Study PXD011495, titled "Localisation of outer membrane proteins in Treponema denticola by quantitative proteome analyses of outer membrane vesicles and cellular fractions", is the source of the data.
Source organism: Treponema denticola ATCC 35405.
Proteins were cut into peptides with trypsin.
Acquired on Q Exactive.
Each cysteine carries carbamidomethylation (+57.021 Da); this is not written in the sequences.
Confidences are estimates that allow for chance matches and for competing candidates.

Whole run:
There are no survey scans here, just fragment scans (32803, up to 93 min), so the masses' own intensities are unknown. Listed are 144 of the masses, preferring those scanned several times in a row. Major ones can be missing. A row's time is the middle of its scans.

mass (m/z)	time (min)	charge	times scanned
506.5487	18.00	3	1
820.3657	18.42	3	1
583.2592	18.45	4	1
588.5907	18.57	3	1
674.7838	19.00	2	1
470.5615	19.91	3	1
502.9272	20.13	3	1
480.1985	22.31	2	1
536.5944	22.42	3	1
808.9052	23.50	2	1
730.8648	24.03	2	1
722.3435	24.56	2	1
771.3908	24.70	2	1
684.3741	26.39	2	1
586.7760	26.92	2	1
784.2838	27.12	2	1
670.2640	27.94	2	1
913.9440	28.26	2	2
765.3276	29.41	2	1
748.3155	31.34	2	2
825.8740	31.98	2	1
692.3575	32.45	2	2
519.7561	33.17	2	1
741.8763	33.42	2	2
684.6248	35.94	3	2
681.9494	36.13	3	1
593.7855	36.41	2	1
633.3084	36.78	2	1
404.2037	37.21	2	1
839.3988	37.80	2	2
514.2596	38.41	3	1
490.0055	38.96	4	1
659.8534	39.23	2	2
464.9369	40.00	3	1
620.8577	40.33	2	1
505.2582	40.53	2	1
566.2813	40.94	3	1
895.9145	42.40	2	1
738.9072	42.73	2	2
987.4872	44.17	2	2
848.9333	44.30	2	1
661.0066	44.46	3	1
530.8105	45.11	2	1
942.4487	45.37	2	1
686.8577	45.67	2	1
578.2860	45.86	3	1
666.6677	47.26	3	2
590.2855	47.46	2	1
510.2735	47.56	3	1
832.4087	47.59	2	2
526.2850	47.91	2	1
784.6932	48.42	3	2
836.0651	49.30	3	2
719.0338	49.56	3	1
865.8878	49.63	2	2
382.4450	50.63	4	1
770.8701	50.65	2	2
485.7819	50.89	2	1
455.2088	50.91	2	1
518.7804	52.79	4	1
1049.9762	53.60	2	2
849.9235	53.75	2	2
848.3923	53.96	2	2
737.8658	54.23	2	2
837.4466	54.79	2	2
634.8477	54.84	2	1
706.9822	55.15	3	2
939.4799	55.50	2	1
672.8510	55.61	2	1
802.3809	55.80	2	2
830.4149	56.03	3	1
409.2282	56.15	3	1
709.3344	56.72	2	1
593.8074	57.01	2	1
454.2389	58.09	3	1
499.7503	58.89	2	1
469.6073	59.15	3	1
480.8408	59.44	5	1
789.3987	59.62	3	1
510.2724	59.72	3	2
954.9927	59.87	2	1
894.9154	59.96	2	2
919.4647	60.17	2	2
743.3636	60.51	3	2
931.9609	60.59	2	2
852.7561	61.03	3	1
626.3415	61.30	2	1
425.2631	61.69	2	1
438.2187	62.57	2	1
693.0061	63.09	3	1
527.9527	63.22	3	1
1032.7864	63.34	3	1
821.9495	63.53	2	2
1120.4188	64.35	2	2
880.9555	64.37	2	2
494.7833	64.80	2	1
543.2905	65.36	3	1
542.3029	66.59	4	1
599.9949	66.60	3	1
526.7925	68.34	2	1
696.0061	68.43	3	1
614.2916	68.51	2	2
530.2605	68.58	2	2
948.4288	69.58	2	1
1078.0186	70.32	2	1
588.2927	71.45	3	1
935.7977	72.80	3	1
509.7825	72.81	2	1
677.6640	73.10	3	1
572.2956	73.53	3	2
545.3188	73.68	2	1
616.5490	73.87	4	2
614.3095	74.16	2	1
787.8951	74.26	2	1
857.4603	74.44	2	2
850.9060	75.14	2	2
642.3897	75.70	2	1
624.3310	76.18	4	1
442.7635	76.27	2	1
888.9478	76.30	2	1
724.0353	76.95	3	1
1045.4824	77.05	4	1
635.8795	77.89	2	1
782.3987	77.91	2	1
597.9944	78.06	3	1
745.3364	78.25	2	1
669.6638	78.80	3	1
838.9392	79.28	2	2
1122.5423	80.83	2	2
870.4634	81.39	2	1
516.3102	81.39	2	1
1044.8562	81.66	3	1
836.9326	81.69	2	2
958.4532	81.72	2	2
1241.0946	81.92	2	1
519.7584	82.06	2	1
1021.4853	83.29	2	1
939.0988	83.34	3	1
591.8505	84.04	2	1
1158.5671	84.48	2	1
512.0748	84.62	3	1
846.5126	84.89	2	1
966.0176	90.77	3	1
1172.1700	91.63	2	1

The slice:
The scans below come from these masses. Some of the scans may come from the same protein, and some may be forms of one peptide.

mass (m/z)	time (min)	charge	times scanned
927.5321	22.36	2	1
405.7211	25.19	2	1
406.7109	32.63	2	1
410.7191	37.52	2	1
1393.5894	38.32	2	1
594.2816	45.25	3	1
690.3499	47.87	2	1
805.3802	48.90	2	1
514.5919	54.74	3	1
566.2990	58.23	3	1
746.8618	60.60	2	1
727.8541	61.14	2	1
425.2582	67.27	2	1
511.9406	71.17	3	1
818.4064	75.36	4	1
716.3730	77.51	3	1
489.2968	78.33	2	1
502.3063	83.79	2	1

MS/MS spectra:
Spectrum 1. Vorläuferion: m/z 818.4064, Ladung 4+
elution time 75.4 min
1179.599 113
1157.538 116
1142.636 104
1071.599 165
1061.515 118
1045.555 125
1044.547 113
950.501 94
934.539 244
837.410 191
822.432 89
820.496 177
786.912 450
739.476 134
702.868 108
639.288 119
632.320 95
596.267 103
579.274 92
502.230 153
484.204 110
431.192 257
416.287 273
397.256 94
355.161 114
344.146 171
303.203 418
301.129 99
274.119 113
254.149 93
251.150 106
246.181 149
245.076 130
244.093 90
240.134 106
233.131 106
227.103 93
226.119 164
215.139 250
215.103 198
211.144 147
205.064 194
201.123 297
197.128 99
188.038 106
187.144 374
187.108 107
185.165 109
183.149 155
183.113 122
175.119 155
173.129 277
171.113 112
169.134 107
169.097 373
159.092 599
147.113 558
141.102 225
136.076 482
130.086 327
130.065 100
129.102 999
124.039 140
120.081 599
Assigned peaks: none
Sequences that fit: unassigned

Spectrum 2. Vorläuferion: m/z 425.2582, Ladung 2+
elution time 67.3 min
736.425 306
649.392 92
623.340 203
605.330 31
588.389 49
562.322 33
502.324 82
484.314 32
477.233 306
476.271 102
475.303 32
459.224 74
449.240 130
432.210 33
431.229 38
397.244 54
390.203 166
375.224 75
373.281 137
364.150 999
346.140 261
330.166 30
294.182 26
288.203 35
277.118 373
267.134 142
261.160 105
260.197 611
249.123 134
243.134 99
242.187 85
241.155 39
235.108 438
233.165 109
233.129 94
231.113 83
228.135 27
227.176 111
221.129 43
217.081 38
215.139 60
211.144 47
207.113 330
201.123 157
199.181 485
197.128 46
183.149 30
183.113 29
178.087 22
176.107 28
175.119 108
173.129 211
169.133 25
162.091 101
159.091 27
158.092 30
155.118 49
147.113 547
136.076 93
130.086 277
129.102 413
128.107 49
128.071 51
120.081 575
Assigned peaks:
ion	m/z
F immonium	120.081
y1-H2O	129.102
y1-NH3	130.086
y1	147.113
a2	173.129
b2-H2O	183.113
b2	201.123
y2-H2O	242.187
y2	260.197
int(SFE-H2O)	346.140
int(SFE)	364.150
y3	373.281
int(FEL)	390.203
a4	449.240
b4-H2O	459.224
b4	477.233
y4-H2O	484.314
y4	502.324
y5	649.392
y6	736.425
Sequences that fit:
- ISFELIK (high, 95%)
Source protein: Uncharacterized protein (TDE_0034, Q73RQ1)

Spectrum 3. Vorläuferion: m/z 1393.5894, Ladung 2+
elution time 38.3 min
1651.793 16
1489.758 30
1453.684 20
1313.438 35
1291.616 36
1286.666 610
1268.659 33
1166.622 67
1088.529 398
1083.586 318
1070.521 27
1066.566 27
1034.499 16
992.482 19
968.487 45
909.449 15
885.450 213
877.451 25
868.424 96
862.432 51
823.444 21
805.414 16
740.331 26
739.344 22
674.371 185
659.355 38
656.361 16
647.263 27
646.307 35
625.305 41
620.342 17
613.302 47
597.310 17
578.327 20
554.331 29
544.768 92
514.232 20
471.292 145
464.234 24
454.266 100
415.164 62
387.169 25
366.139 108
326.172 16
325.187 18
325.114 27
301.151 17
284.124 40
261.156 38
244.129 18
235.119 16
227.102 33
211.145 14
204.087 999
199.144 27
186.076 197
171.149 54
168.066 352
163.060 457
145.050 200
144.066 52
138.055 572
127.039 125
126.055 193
Assigned peaks: none
Sequences that fit: unidentified

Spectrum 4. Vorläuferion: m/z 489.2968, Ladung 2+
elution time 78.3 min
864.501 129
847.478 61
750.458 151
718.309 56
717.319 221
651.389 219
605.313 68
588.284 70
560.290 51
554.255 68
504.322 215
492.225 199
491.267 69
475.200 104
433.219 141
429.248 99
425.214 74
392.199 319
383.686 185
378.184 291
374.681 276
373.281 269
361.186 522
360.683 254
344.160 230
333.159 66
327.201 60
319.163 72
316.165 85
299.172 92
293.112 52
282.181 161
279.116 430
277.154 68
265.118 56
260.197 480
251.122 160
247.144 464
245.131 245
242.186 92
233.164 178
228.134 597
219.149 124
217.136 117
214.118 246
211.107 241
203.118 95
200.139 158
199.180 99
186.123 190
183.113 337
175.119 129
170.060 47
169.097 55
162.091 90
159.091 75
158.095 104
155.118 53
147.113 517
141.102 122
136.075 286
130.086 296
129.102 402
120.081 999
Assigned peaks:
ion	m/z
F immonium	120.081
y1-H2O	129.102
y1-NH3	130.086
y1	147.113
a2	200.139
b2-NH3	211.107
b2	228.134
y2-H2O	242.186
y2	260.197
b3	327.201
int(NVF)	361.186
y3	373.281
int(VFM)	378.184
int(FML)	392.199
int(VFML)	491.267
int(NVFM)	492.225
y4	504.322
b5-NH3	588.284
b5	605.313
y5	651.389
y6	750.458
y7-NH3	847.478
y7	864.501
Sequences that fit:
- INVFMLLK (very high, 99%)
Source protein: Lipoprotein, putative (TDE_2775, Q73J02)

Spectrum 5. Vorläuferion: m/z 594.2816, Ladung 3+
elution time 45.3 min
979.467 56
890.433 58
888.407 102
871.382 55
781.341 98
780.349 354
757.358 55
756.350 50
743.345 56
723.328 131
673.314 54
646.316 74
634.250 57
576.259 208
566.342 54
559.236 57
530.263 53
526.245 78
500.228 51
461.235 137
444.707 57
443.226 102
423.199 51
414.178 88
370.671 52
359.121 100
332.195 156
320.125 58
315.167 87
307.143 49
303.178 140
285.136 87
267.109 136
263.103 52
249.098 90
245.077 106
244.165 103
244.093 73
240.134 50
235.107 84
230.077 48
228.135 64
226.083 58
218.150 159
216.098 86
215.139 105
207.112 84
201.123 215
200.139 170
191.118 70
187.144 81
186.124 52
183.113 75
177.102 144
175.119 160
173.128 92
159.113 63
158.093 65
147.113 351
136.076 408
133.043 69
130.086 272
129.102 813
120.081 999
Assigned peaks:
ion	m/z
F immonium	120.081
y1-H2O	129.102
y1-NH3	130.086
y1	147.113
y2-H2O	200.139
y2-NH3	201.123
int(TN)	216.098
y2	218.150
int(EN-H2O)	226.083
int(NI)	228.135
int(FD-CO)	235.107
int(EN)	244.093
int(DE)	245.077
int(EH-H2O)	249.098
int(FD)	263.103
int(EH)	267.109
int(HF)	285.136
y3-NH3	315.167
int(GFD)	320.125
y3	332.195
int(DEN)	359.121
int(EHF)	414.178
y4-H2O	443.226
b7^2+	444.707
y4	461.235
int(HFTN)	500.228
b4	526.245
y5-NH3	559.236
y5	576.259
b5	673.314
y6	723.328
b6-H2O	756.350
y7	780.349
b7-NH3	871.382
b7	888.407
Sequences that fit:
- MKEHFTNIGFDENAK (very high, 99%)
Source protein: Lipoprotein, putative (TDE_2775, Q73J02)

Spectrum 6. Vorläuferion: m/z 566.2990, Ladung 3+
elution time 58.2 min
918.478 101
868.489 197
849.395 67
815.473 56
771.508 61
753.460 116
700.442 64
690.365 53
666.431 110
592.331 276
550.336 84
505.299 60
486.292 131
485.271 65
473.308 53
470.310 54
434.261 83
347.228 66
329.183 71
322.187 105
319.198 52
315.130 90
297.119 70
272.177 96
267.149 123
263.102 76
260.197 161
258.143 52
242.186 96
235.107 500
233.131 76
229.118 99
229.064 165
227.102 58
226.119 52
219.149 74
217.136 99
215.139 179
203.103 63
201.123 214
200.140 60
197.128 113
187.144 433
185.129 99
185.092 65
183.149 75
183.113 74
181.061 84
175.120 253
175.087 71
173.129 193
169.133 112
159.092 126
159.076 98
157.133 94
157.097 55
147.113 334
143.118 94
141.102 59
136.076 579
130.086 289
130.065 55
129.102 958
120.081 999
Assigned peaks:
ion	m/z
y1-H2O	129.102
y1-NH3	130.086
Y immonium	136.076
y1	147.113
b2	242.186
y2	260.197
y3	347.228
y4	434.261
b5	485.271
y5	505.299
y6	592.331
Sequences that fit:
- IKADGLYDDISASSIK at M+1 (very high, 99%)
Source protein: Uncharacterized protein (TDE_0034, Q73RQ1)

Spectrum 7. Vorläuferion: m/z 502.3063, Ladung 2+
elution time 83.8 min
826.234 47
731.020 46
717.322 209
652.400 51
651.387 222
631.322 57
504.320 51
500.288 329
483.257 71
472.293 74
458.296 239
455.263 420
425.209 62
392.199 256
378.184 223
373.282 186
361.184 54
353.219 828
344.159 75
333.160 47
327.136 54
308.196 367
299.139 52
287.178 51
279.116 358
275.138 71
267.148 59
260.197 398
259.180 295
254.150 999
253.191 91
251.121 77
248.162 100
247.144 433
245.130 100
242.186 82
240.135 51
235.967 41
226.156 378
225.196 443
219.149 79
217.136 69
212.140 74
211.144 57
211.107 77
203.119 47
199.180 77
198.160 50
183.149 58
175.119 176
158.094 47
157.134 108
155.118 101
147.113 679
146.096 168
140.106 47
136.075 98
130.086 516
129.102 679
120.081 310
Against scan 4, this peptide measures about 26.02 Da heavier. Recurring here: that scan's y1, y2, y3, y4 and y5. Moved by the same mass: that scan's b2 to 254.150, b3 to 353.219, b5 to 631.322.
Assigned peaks:
ion	m/z
F immonium	120.081
y1-H2O	129.102
y1-NH3	130.086
b1	140.106
y1	147.113
int(ML-CO)	217.136
int(VF-CO)	219.149
a2	226.156
y2-H2O	242.186
int(ML)	245.130
int(VF)	247.144
int(FM-CO)	251.121
b2	254.150
y2	260.197
int(FM)	279.116
b3	353.219
int(NVF)	361.184
y3	373.282
int(VFM)	378.184
int(FML)	392.199
a4	472.293
b4-NH3	483.257
b4	500.288
y4	504.320
b5	631.322
y5	651.387
Sequences that fit:
- (+26.02)-INVFMLLK (high, 90%)
Source protein: Lipoprotein, putative (TDE_2775, Q73J02)

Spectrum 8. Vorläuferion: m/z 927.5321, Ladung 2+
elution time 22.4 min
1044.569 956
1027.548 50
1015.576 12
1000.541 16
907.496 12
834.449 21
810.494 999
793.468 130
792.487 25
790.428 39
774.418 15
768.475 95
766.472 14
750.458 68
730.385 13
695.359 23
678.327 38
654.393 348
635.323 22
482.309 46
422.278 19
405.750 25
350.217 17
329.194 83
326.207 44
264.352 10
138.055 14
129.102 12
Assigned peaks: none
Sequences that fit: no peptide assigned

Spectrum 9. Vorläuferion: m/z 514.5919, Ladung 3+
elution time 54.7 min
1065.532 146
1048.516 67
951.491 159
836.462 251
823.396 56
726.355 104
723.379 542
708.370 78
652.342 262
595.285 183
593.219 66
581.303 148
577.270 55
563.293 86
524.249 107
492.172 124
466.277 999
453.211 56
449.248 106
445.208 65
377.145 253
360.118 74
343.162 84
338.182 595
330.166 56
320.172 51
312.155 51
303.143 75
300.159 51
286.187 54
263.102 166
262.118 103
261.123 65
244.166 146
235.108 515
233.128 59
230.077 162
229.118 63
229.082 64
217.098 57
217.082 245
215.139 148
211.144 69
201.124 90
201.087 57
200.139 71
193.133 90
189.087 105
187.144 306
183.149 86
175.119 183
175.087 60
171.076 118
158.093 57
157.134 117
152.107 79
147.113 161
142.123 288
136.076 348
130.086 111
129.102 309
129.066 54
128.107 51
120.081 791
Assigned peaks: none
Sequences that fit: none found

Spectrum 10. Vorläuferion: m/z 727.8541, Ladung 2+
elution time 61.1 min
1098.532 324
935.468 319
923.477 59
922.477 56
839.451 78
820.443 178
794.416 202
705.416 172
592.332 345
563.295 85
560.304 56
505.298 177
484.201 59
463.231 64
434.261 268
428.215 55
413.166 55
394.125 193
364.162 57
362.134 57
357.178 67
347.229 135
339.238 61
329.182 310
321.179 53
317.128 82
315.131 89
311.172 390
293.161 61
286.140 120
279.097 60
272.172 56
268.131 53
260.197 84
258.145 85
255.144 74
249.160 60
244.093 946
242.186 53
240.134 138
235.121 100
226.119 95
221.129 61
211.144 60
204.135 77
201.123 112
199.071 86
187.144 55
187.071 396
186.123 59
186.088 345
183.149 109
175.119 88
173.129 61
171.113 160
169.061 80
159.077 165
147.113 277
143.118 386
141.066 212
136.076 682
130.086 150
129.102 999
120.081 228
Assigned peaks:
ion	m/z
y1-H2O	129.102
y1-NH3	130.086
Y immonium	136.076
int(GL-CO)	143.118
y1	147.113
a2	159.077
b2-H2O	169.061
int(GL)	171.113
int(IS-CO)	173.129
b2	187.071
int(IS)	201.123
y2-H2O	242.186
b3	244.093
y2	260.197
int(YD)	279.097
int(DGL)	286.140
a4	329.182
y3	347.229
b4	357.178
int(YDD)	394.125
y4	434.261
y5	505.298
y6	592.332
y7	705.416
y8	820.443
y9	935.468
y10	1098.532
Sequences that fit:
- ADGLYDDISASSIK (very high, 99%)
Source protein: Uncharacterized protein (TDE_0034, Q73RQ1)

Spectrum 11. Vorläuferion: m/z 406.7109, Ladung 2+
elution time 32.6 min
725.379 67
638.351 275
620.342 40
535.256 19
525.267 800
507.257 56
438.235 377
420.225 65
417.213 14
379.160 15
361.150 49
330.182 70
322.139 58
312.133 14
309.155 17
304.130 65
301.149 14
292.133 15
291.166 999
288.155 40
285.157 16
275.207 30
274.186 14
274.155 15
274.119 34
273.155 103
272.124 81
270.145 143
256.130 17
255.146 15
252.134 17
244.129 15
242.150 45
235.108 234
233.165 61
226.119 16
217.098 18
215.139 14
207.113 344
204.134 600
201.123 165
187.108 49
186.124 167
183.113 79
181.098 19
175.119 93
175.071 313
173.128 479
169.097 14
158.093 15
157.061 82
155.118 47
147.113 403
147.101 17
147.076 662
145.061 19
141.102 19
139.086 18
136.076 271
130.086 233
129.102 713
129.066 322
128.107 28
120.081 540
Assigned peaks:
ion	m/z
F immonium	120.081
y1-H2O	129.102
y1-NH3	130.086
int(SG)	145.061
a2	147.076
y1	147.113
b2-H2O	157.061
int(SL-CO)	173.128
b2	175.071
int(SL-H2O)	183.113
y2-H2O	186.124
y2-NH3	187.108
int(SL)	201.123
y2	204.134
int(SF-CO)	207.113
int(SF-H2O)	217.098
int(SF)	235.108
b3-H2O	270.145
y3-H2O	273.155
b3	288.155
y3	291.166
int(SFS-H2O)	304.130
int(SFS)	322.139
int(SFSG)	379.160
y4-H2O	420.225
y4	438.235
y5-H2O	507.257
y5	525.267
y6-H2O	620.342
y6	638.351
y7	725.379
Sequences that fit:
- SSLSFSGK (very high, 99%)
Source protein: Uncharacterized protein (TDE_0034, Q73RQ1)

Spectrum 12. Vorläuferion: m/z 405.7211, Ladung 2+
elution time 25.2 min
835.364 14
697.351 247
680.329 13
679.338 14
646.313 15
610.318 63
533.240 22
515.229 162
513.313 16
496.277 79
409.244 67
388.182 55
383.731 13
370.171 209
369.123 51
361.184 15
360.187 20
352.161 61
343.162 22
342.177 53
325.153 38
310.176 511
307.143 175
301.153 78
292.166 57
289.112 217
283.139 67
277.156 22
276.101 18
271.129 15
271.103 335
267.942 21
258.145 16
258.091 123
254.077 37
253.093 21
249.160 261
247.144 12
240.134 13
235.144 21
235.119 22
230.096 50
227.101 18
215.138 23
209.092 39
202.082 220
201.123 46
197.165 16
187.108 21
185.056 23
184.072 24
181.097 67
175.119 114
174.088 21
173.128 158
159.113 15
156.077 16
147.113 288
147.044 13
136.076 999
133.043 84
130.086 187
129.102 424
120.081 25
Assigned peaks:
ion	m/z
y1-H2O	129.102
y1-NH3	130.086
Y immonium	136.076
y1	147.113
int(SV-CO)	159.113
a2	173.128
int(SN-CO)	174.088
int(SN-H2O)	184.072
int(SV)	187.108
b2	201.123
int(SN)	202.082
int(SNS-H2O)	271.103
int(NSV-H2O)	283.139
int(SNS)	289.112
y2-H2O	292.166
int(NSV)	301.153
y2	310.176
int(SNSV)	388.182
y3	409.244
y4	496.277
y5	610.318
b6-H2O	646.313
y6-H2O	679.338
y6-NH3	680.329
y6	697.351
Sequences that fit:
- ISNSVYK (very high, 99%)
Source protein: Uncharacterized protein (TDE_0034, Q73RQ1)

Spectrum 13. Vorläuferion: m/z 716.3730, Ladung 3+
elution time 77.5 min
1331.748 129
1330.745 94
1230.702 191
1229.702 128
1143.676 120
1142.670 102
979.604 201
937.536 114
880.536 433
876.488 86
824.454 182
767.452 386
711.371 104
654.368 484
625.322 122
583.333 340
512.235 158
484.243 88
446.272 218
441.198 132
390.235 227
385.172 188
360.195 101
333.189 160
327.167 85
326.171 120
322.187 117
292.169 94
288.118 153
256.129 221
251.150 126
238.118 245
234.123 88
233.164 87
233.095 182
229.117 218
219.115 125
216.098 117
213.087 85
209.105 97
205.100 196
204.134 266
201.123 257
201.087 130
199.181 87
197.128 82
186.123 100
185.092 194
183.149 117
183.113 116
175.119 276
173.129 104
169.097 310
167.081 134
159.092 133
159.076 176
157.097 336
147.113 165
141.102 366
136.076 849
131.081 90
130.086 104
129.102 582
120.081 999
Assigned peaks:
ion	m/z
F immonium	120.081
y1-H2O	129.102
y1-NH3	130.086
y1	147.113
b2-NH3	183.113
y2-H2O	186.123
b4-NH3^2+	197.128
y2	204.134
y4	390.235
b7	711.371
b8	824.454
b9	937.536
Sequences that fit:
- KAPIDDALLFMDNEAISVGK (high, 90%)
Source protein: Lipoprotein, putative (TDE_2775, Q73J02)

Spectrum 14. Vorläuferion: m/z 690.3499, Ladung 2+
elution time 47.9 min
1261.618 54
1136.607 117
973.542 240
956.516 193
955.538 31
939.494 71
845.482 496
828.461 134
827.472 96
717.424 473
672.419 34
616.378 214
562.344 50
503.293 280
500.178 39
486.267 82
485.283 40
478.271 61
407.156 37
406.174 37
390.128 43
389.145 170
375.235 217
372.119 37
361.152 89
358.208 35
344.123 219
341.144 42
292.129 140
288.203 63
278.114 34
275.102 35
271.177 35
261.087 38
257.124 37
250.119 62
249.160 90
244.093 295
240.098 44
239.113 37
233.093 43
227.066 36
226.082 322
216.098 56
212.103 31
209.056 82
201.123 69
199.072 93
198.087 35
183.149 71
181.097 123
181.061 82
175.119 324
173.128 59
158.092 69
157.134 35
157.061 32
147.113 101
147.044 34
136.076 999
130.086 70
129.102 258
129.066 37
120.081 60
Assigned peaks:
ion	m/z
Y immonium	136.076
y1-NH3	158.092
int(SI-CO)	173.128
y1	175.119
int(SI)	201.123
a2	216.098
b2-H2O	226.082
b2-NH3	227.066
b2	244.093
int(NY-CO)	250.119
int(QQ)	257.124
y2-NH3	271.177
int(NY)	278.114
y2	288.203
int(YQ)	292.129
y3-NH3	358.208
y3	375.235
b3-H2O	389.145
b3-NH3	390.128
int(NYQ)	406.174
b3	407.156
y8-H2O^2+	478.271
y4-H2O	485.283
y4-NH3	486.267
y4	503.293
y5	616.378
y6	717.424
y7-H2O	827.472
y7-NH3	828.461
y7	845.482
y8-H2O	955.538
y8-NH3	956.516
y8	973.542
y9	1136.607
Sequences that fit:
- ENYQQTIQSIR (very high, 99%)
Source protein: CAAX amino terminal protease family protein (TDE_0275, Q73R18)

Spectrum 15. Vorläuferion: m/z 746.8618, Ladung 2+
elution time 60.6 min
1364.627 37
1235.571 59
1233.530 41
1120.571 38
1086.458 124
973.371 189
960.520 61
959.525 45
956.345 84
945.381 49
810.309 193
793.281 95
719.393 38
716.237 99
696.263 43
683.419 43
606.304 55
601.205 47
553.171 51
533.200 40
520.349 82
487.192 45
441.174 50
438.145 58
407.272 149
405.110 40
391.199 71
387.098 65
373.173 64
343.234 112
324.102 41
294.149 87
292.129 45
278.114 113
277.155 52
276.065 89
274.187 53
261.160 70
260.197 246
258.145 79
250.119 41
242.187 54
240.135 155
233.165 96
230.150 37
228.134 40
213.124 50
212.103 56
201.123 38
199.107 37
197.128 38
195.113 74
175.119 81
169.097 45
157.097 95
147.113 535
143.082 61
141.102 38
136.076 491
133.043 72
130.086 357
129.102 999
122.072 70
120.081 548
Assigned peaks:
ion	m/z
F immonium	120.081
y1-H2O	129.102
y1-NH3	130.086
C(cam) immonium	133.043
Y immonium	136.076
y1	147.113
a2	230.150
int(LF-CO)	233.165
b2-H2O	240.135
y2-H2O	242.187
int(YN-CO)	250.119
b2	258.145
y2	260.197
int(LF)	261.160
int(DC)	276.065
int(YL)	277.155
int(YN)	278.114
int(CY)	324.102
b3	373.173
int(EDC-H2O)	387.098
int(NYL)	391.199
int(EDC)	405.110
y3	407.272
int(CYN)	438.145
int(YNY)	441.174
b7^2+	487.192
y4	520.349
b4	533.200
int(DCYN)	553.171
int(CYNY)	601.205
y5	683.419
b5	696.263
b6-NH3	793.281
b6	810.309
a7	945.381
b7-NH3	956.345
y7	960.520
b7	973.371
b8	1086.458
b9	1233.530
y9	1235.571
y10	1364.627
Sequences that fit:
- KEDCYNYLFLK (very high, 99%)
Source protein: Lipoprotein, putative (TDE_2775, Q73J02)

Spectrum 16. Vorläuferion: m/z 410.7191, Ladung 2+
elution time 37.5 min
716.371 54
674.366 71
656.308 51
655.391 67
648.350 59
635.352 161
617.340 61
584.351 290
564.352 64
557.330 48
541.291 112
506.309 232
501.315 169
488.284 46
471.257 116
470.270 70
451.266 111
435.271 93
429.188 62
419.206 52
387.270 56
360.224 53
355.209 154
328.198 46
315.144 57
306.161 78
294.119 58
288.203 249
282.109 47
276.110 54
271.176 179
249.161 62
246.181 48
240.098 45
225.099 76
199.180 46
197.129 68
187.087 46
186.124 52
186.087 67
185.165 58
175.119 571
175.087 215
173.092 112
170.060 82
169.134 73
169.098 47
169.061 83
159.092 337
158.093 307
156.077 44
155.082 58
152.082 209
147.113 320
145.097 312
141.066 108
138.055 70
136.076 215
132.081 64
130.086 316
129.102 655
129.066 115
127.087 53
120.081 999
Assigned peaks:
ion	m/z
F immonium	120.081
a2	158.093
b2-NH3	169.061
y1	175.119
b2	186.087
y2-NH3	271.176
y2	288.203
y3	435.271
y4	506.309
y5-H2O	617.340
y5	635.352
Sequences that fit:
- NAEAFIR (high, 90%)
Source protein: Lipoprotein, putative (TDE_2775, Q73J02)

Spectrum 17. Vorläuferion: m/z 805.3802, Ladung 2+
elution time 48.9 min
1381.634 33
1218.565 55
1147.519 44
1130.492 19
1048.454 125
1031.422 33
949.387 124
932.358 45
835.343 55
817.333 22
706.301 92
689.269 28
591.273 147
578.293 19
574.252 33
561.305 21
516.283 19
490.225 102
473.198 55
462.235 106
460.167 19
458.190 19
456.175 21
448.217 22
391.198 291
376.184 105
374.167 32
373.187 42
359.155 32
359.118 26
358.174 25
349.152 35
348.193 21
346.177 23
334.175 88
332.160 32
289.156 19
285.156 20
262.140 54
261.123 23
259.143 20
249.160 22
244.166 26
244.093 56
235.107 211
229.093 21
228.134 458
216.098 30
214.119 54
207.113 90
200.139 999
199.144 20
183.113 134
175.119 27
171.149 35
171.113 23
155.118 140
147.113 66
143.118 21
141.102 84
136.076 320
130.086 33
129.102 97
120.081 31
Assigned peaks:
ion	m/z
y1-H2O	129.102
y1-NH3	130.086
Y immonium	136.076
int(AV-CO)	143.118
y1	147.113
int(AV)	171.113
int(VV-CO)	171.149
int(VV)	199.144
a2	200.139
int(YA-CO)	207.113
int(VN)	214.119
int(TN)	216.098
b2	228.134
int(NN)	229.093
int(YA)	235.107
int(NE)	244.093
y2	262.140
int(YAV)	334.175
int(IYA)	348.193
y3-H2O	358.174
int(NED)	359.118
y3-NH3	359.155
b3-H2O	373.187
y3	376.184
b3	391.198
int(VNED)	458.190
int(NEDT)	460.167
b4	462.235
y4-NH3	473.198
y4	490.225
b5	561.305
y5-NH3	574.252
y5	591.273
y6-NH3	689.269
y6	706.301
y7-H2O	817.333
y7	835.343
y8-NH3	932.358
y8	949.387
y9-NH3	1031.422
y9	1048.454
y10-NH3	1130.492
y10	1147.519
y11	1218.565
y12	1381.634
Sequences that fit:
- NIYAVVNEDTNNDK at M+1 (very high, 99%)
Source protein: Uncharacterized protein (TDE_0034, Q73RQ1)

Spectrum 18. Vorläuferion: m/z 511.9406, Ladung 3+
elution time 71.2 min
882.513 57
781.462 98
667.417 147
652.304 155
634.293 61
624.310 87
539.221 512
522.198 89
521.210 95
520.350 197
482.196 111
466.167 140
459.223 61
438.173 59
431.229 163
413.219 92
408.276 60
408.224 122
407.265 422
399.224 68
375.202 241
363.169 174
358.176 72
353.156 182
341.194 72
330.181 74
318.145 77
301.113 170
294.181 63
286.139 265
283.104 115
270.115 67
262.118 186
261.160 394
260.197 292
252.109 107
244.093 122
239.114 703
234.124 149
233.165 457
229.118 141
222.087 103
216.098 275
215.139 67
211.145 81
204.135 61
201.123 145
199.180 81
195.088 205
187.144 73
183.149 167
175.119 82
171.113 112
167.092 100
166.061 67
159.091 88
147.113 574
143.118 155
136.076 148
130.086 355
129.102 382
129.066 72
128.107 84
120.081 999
Assigned peaks:
ion	m/z
F immonium	120.081
y1-H2O	129.102
y1-NH3	130.086
int(GI-CO)	143.118
y1	147.113
int(GI)	171.113
int(IT-CO)	187.144
y3^2+	204.135
int(IT)	215.139
int(TN)	216.098
int(FI-CO)	233.165
int(NF-CO)	234.124
b2	239.114
int(NE)	244.093
int(HN)	252.109
y2	260.197
int(FI)	261.160
int(NF)	262.118
b5^2+	270.115
int(NEG-H2O)	283.104
int(NEG)	301.113
b6-NH3^2+	318.145
b3	353.156
int(TNF)	363.169
int(NFI)	375.202
y3	407.265
int(HNEG)	438.173
b4	482.196
y4	520.350
b5-H2O	521.210
b5-NH3	522.198
b5	539.221
a6	624.310
b6-H2O	634.293
b6	652.304
y5	667.417
y6	781.462
y7	882.513
Sequences that fit:
- THNEGITNFIFIK (very high, 99%)
Source protein: Uncharacterized protein (TDE_0034, Q73RQ1)

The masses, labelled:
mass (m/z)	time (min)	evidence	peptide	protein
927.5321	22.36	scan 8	not assigned	-
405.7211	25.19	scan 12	ISNSVYK	Uncharacterized protein (Q73RQ1)
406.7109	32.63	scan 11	SSLSFSGK	Uncharacterized protein (Q73RQ1)
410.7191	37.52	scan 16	NAEAFIR	Lipoprotein, putative (Q73J02)
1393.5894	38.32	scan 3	not assigned	-
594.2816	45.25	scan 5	MKEHFTNIGFDENAK	Lipoprotein, putative (Q73J02)
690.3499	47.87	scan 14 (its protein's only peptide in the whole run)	ENYQQTIQSIR	CAAX amino terminal protease family protein (Q73R18) (rests on one peptide)
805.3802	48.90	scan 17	NIYAVVNEDTNNDK at M+1	Uncharacterized protein (Q73RQ1)
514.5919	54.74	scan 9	not assigned	-
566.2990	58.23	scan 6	IKADGLYDDISASSIK at M+1	Uncharacterized protein (Q73RQ1)
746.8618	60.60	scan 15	KEDCYNYLFLK	Lipoprotein, putative (Q73J02)
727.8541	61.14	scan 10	ADGLYDDISASSIK	Uncharacterized protein (Q73RQ1)
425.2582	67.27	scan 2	ISFELIK	Uncharacterized protein (Q73RQ1)
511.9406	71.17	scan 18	THNEGITNFIFIK	Uncharacterized protein (Q73RQ1)
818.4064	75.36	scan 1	not assigned	-
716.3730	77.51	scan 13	KAPIDDALLFMDNEAISVGK	Lipoprotein, putative (Q73J02)
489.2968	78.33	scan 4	INVFMLLK	Lipoprotein, putative (Q73J02)
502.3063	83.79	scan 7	(+26.02)-INVFMLLK	Lipoprotein, putative (Q73J02)

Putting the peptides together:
- Scans 2, 6, 10, 11, 12, 17 and 18: 7 peptides of Uncharacterized protein (TDE_0034, Q73RQ1). These scans cover residues 4-10, 83-119, 154-167 and 190-196 of its 245 residues.
- Scans 4, 5, 7, 13, 15 and 16: 5 peptides of Lipoprotein, putative (TDE_2775, Q73J02). These scans cover residues 63-69, 117-124, 131-150, 182-196 and 246-256 of its 284 residues.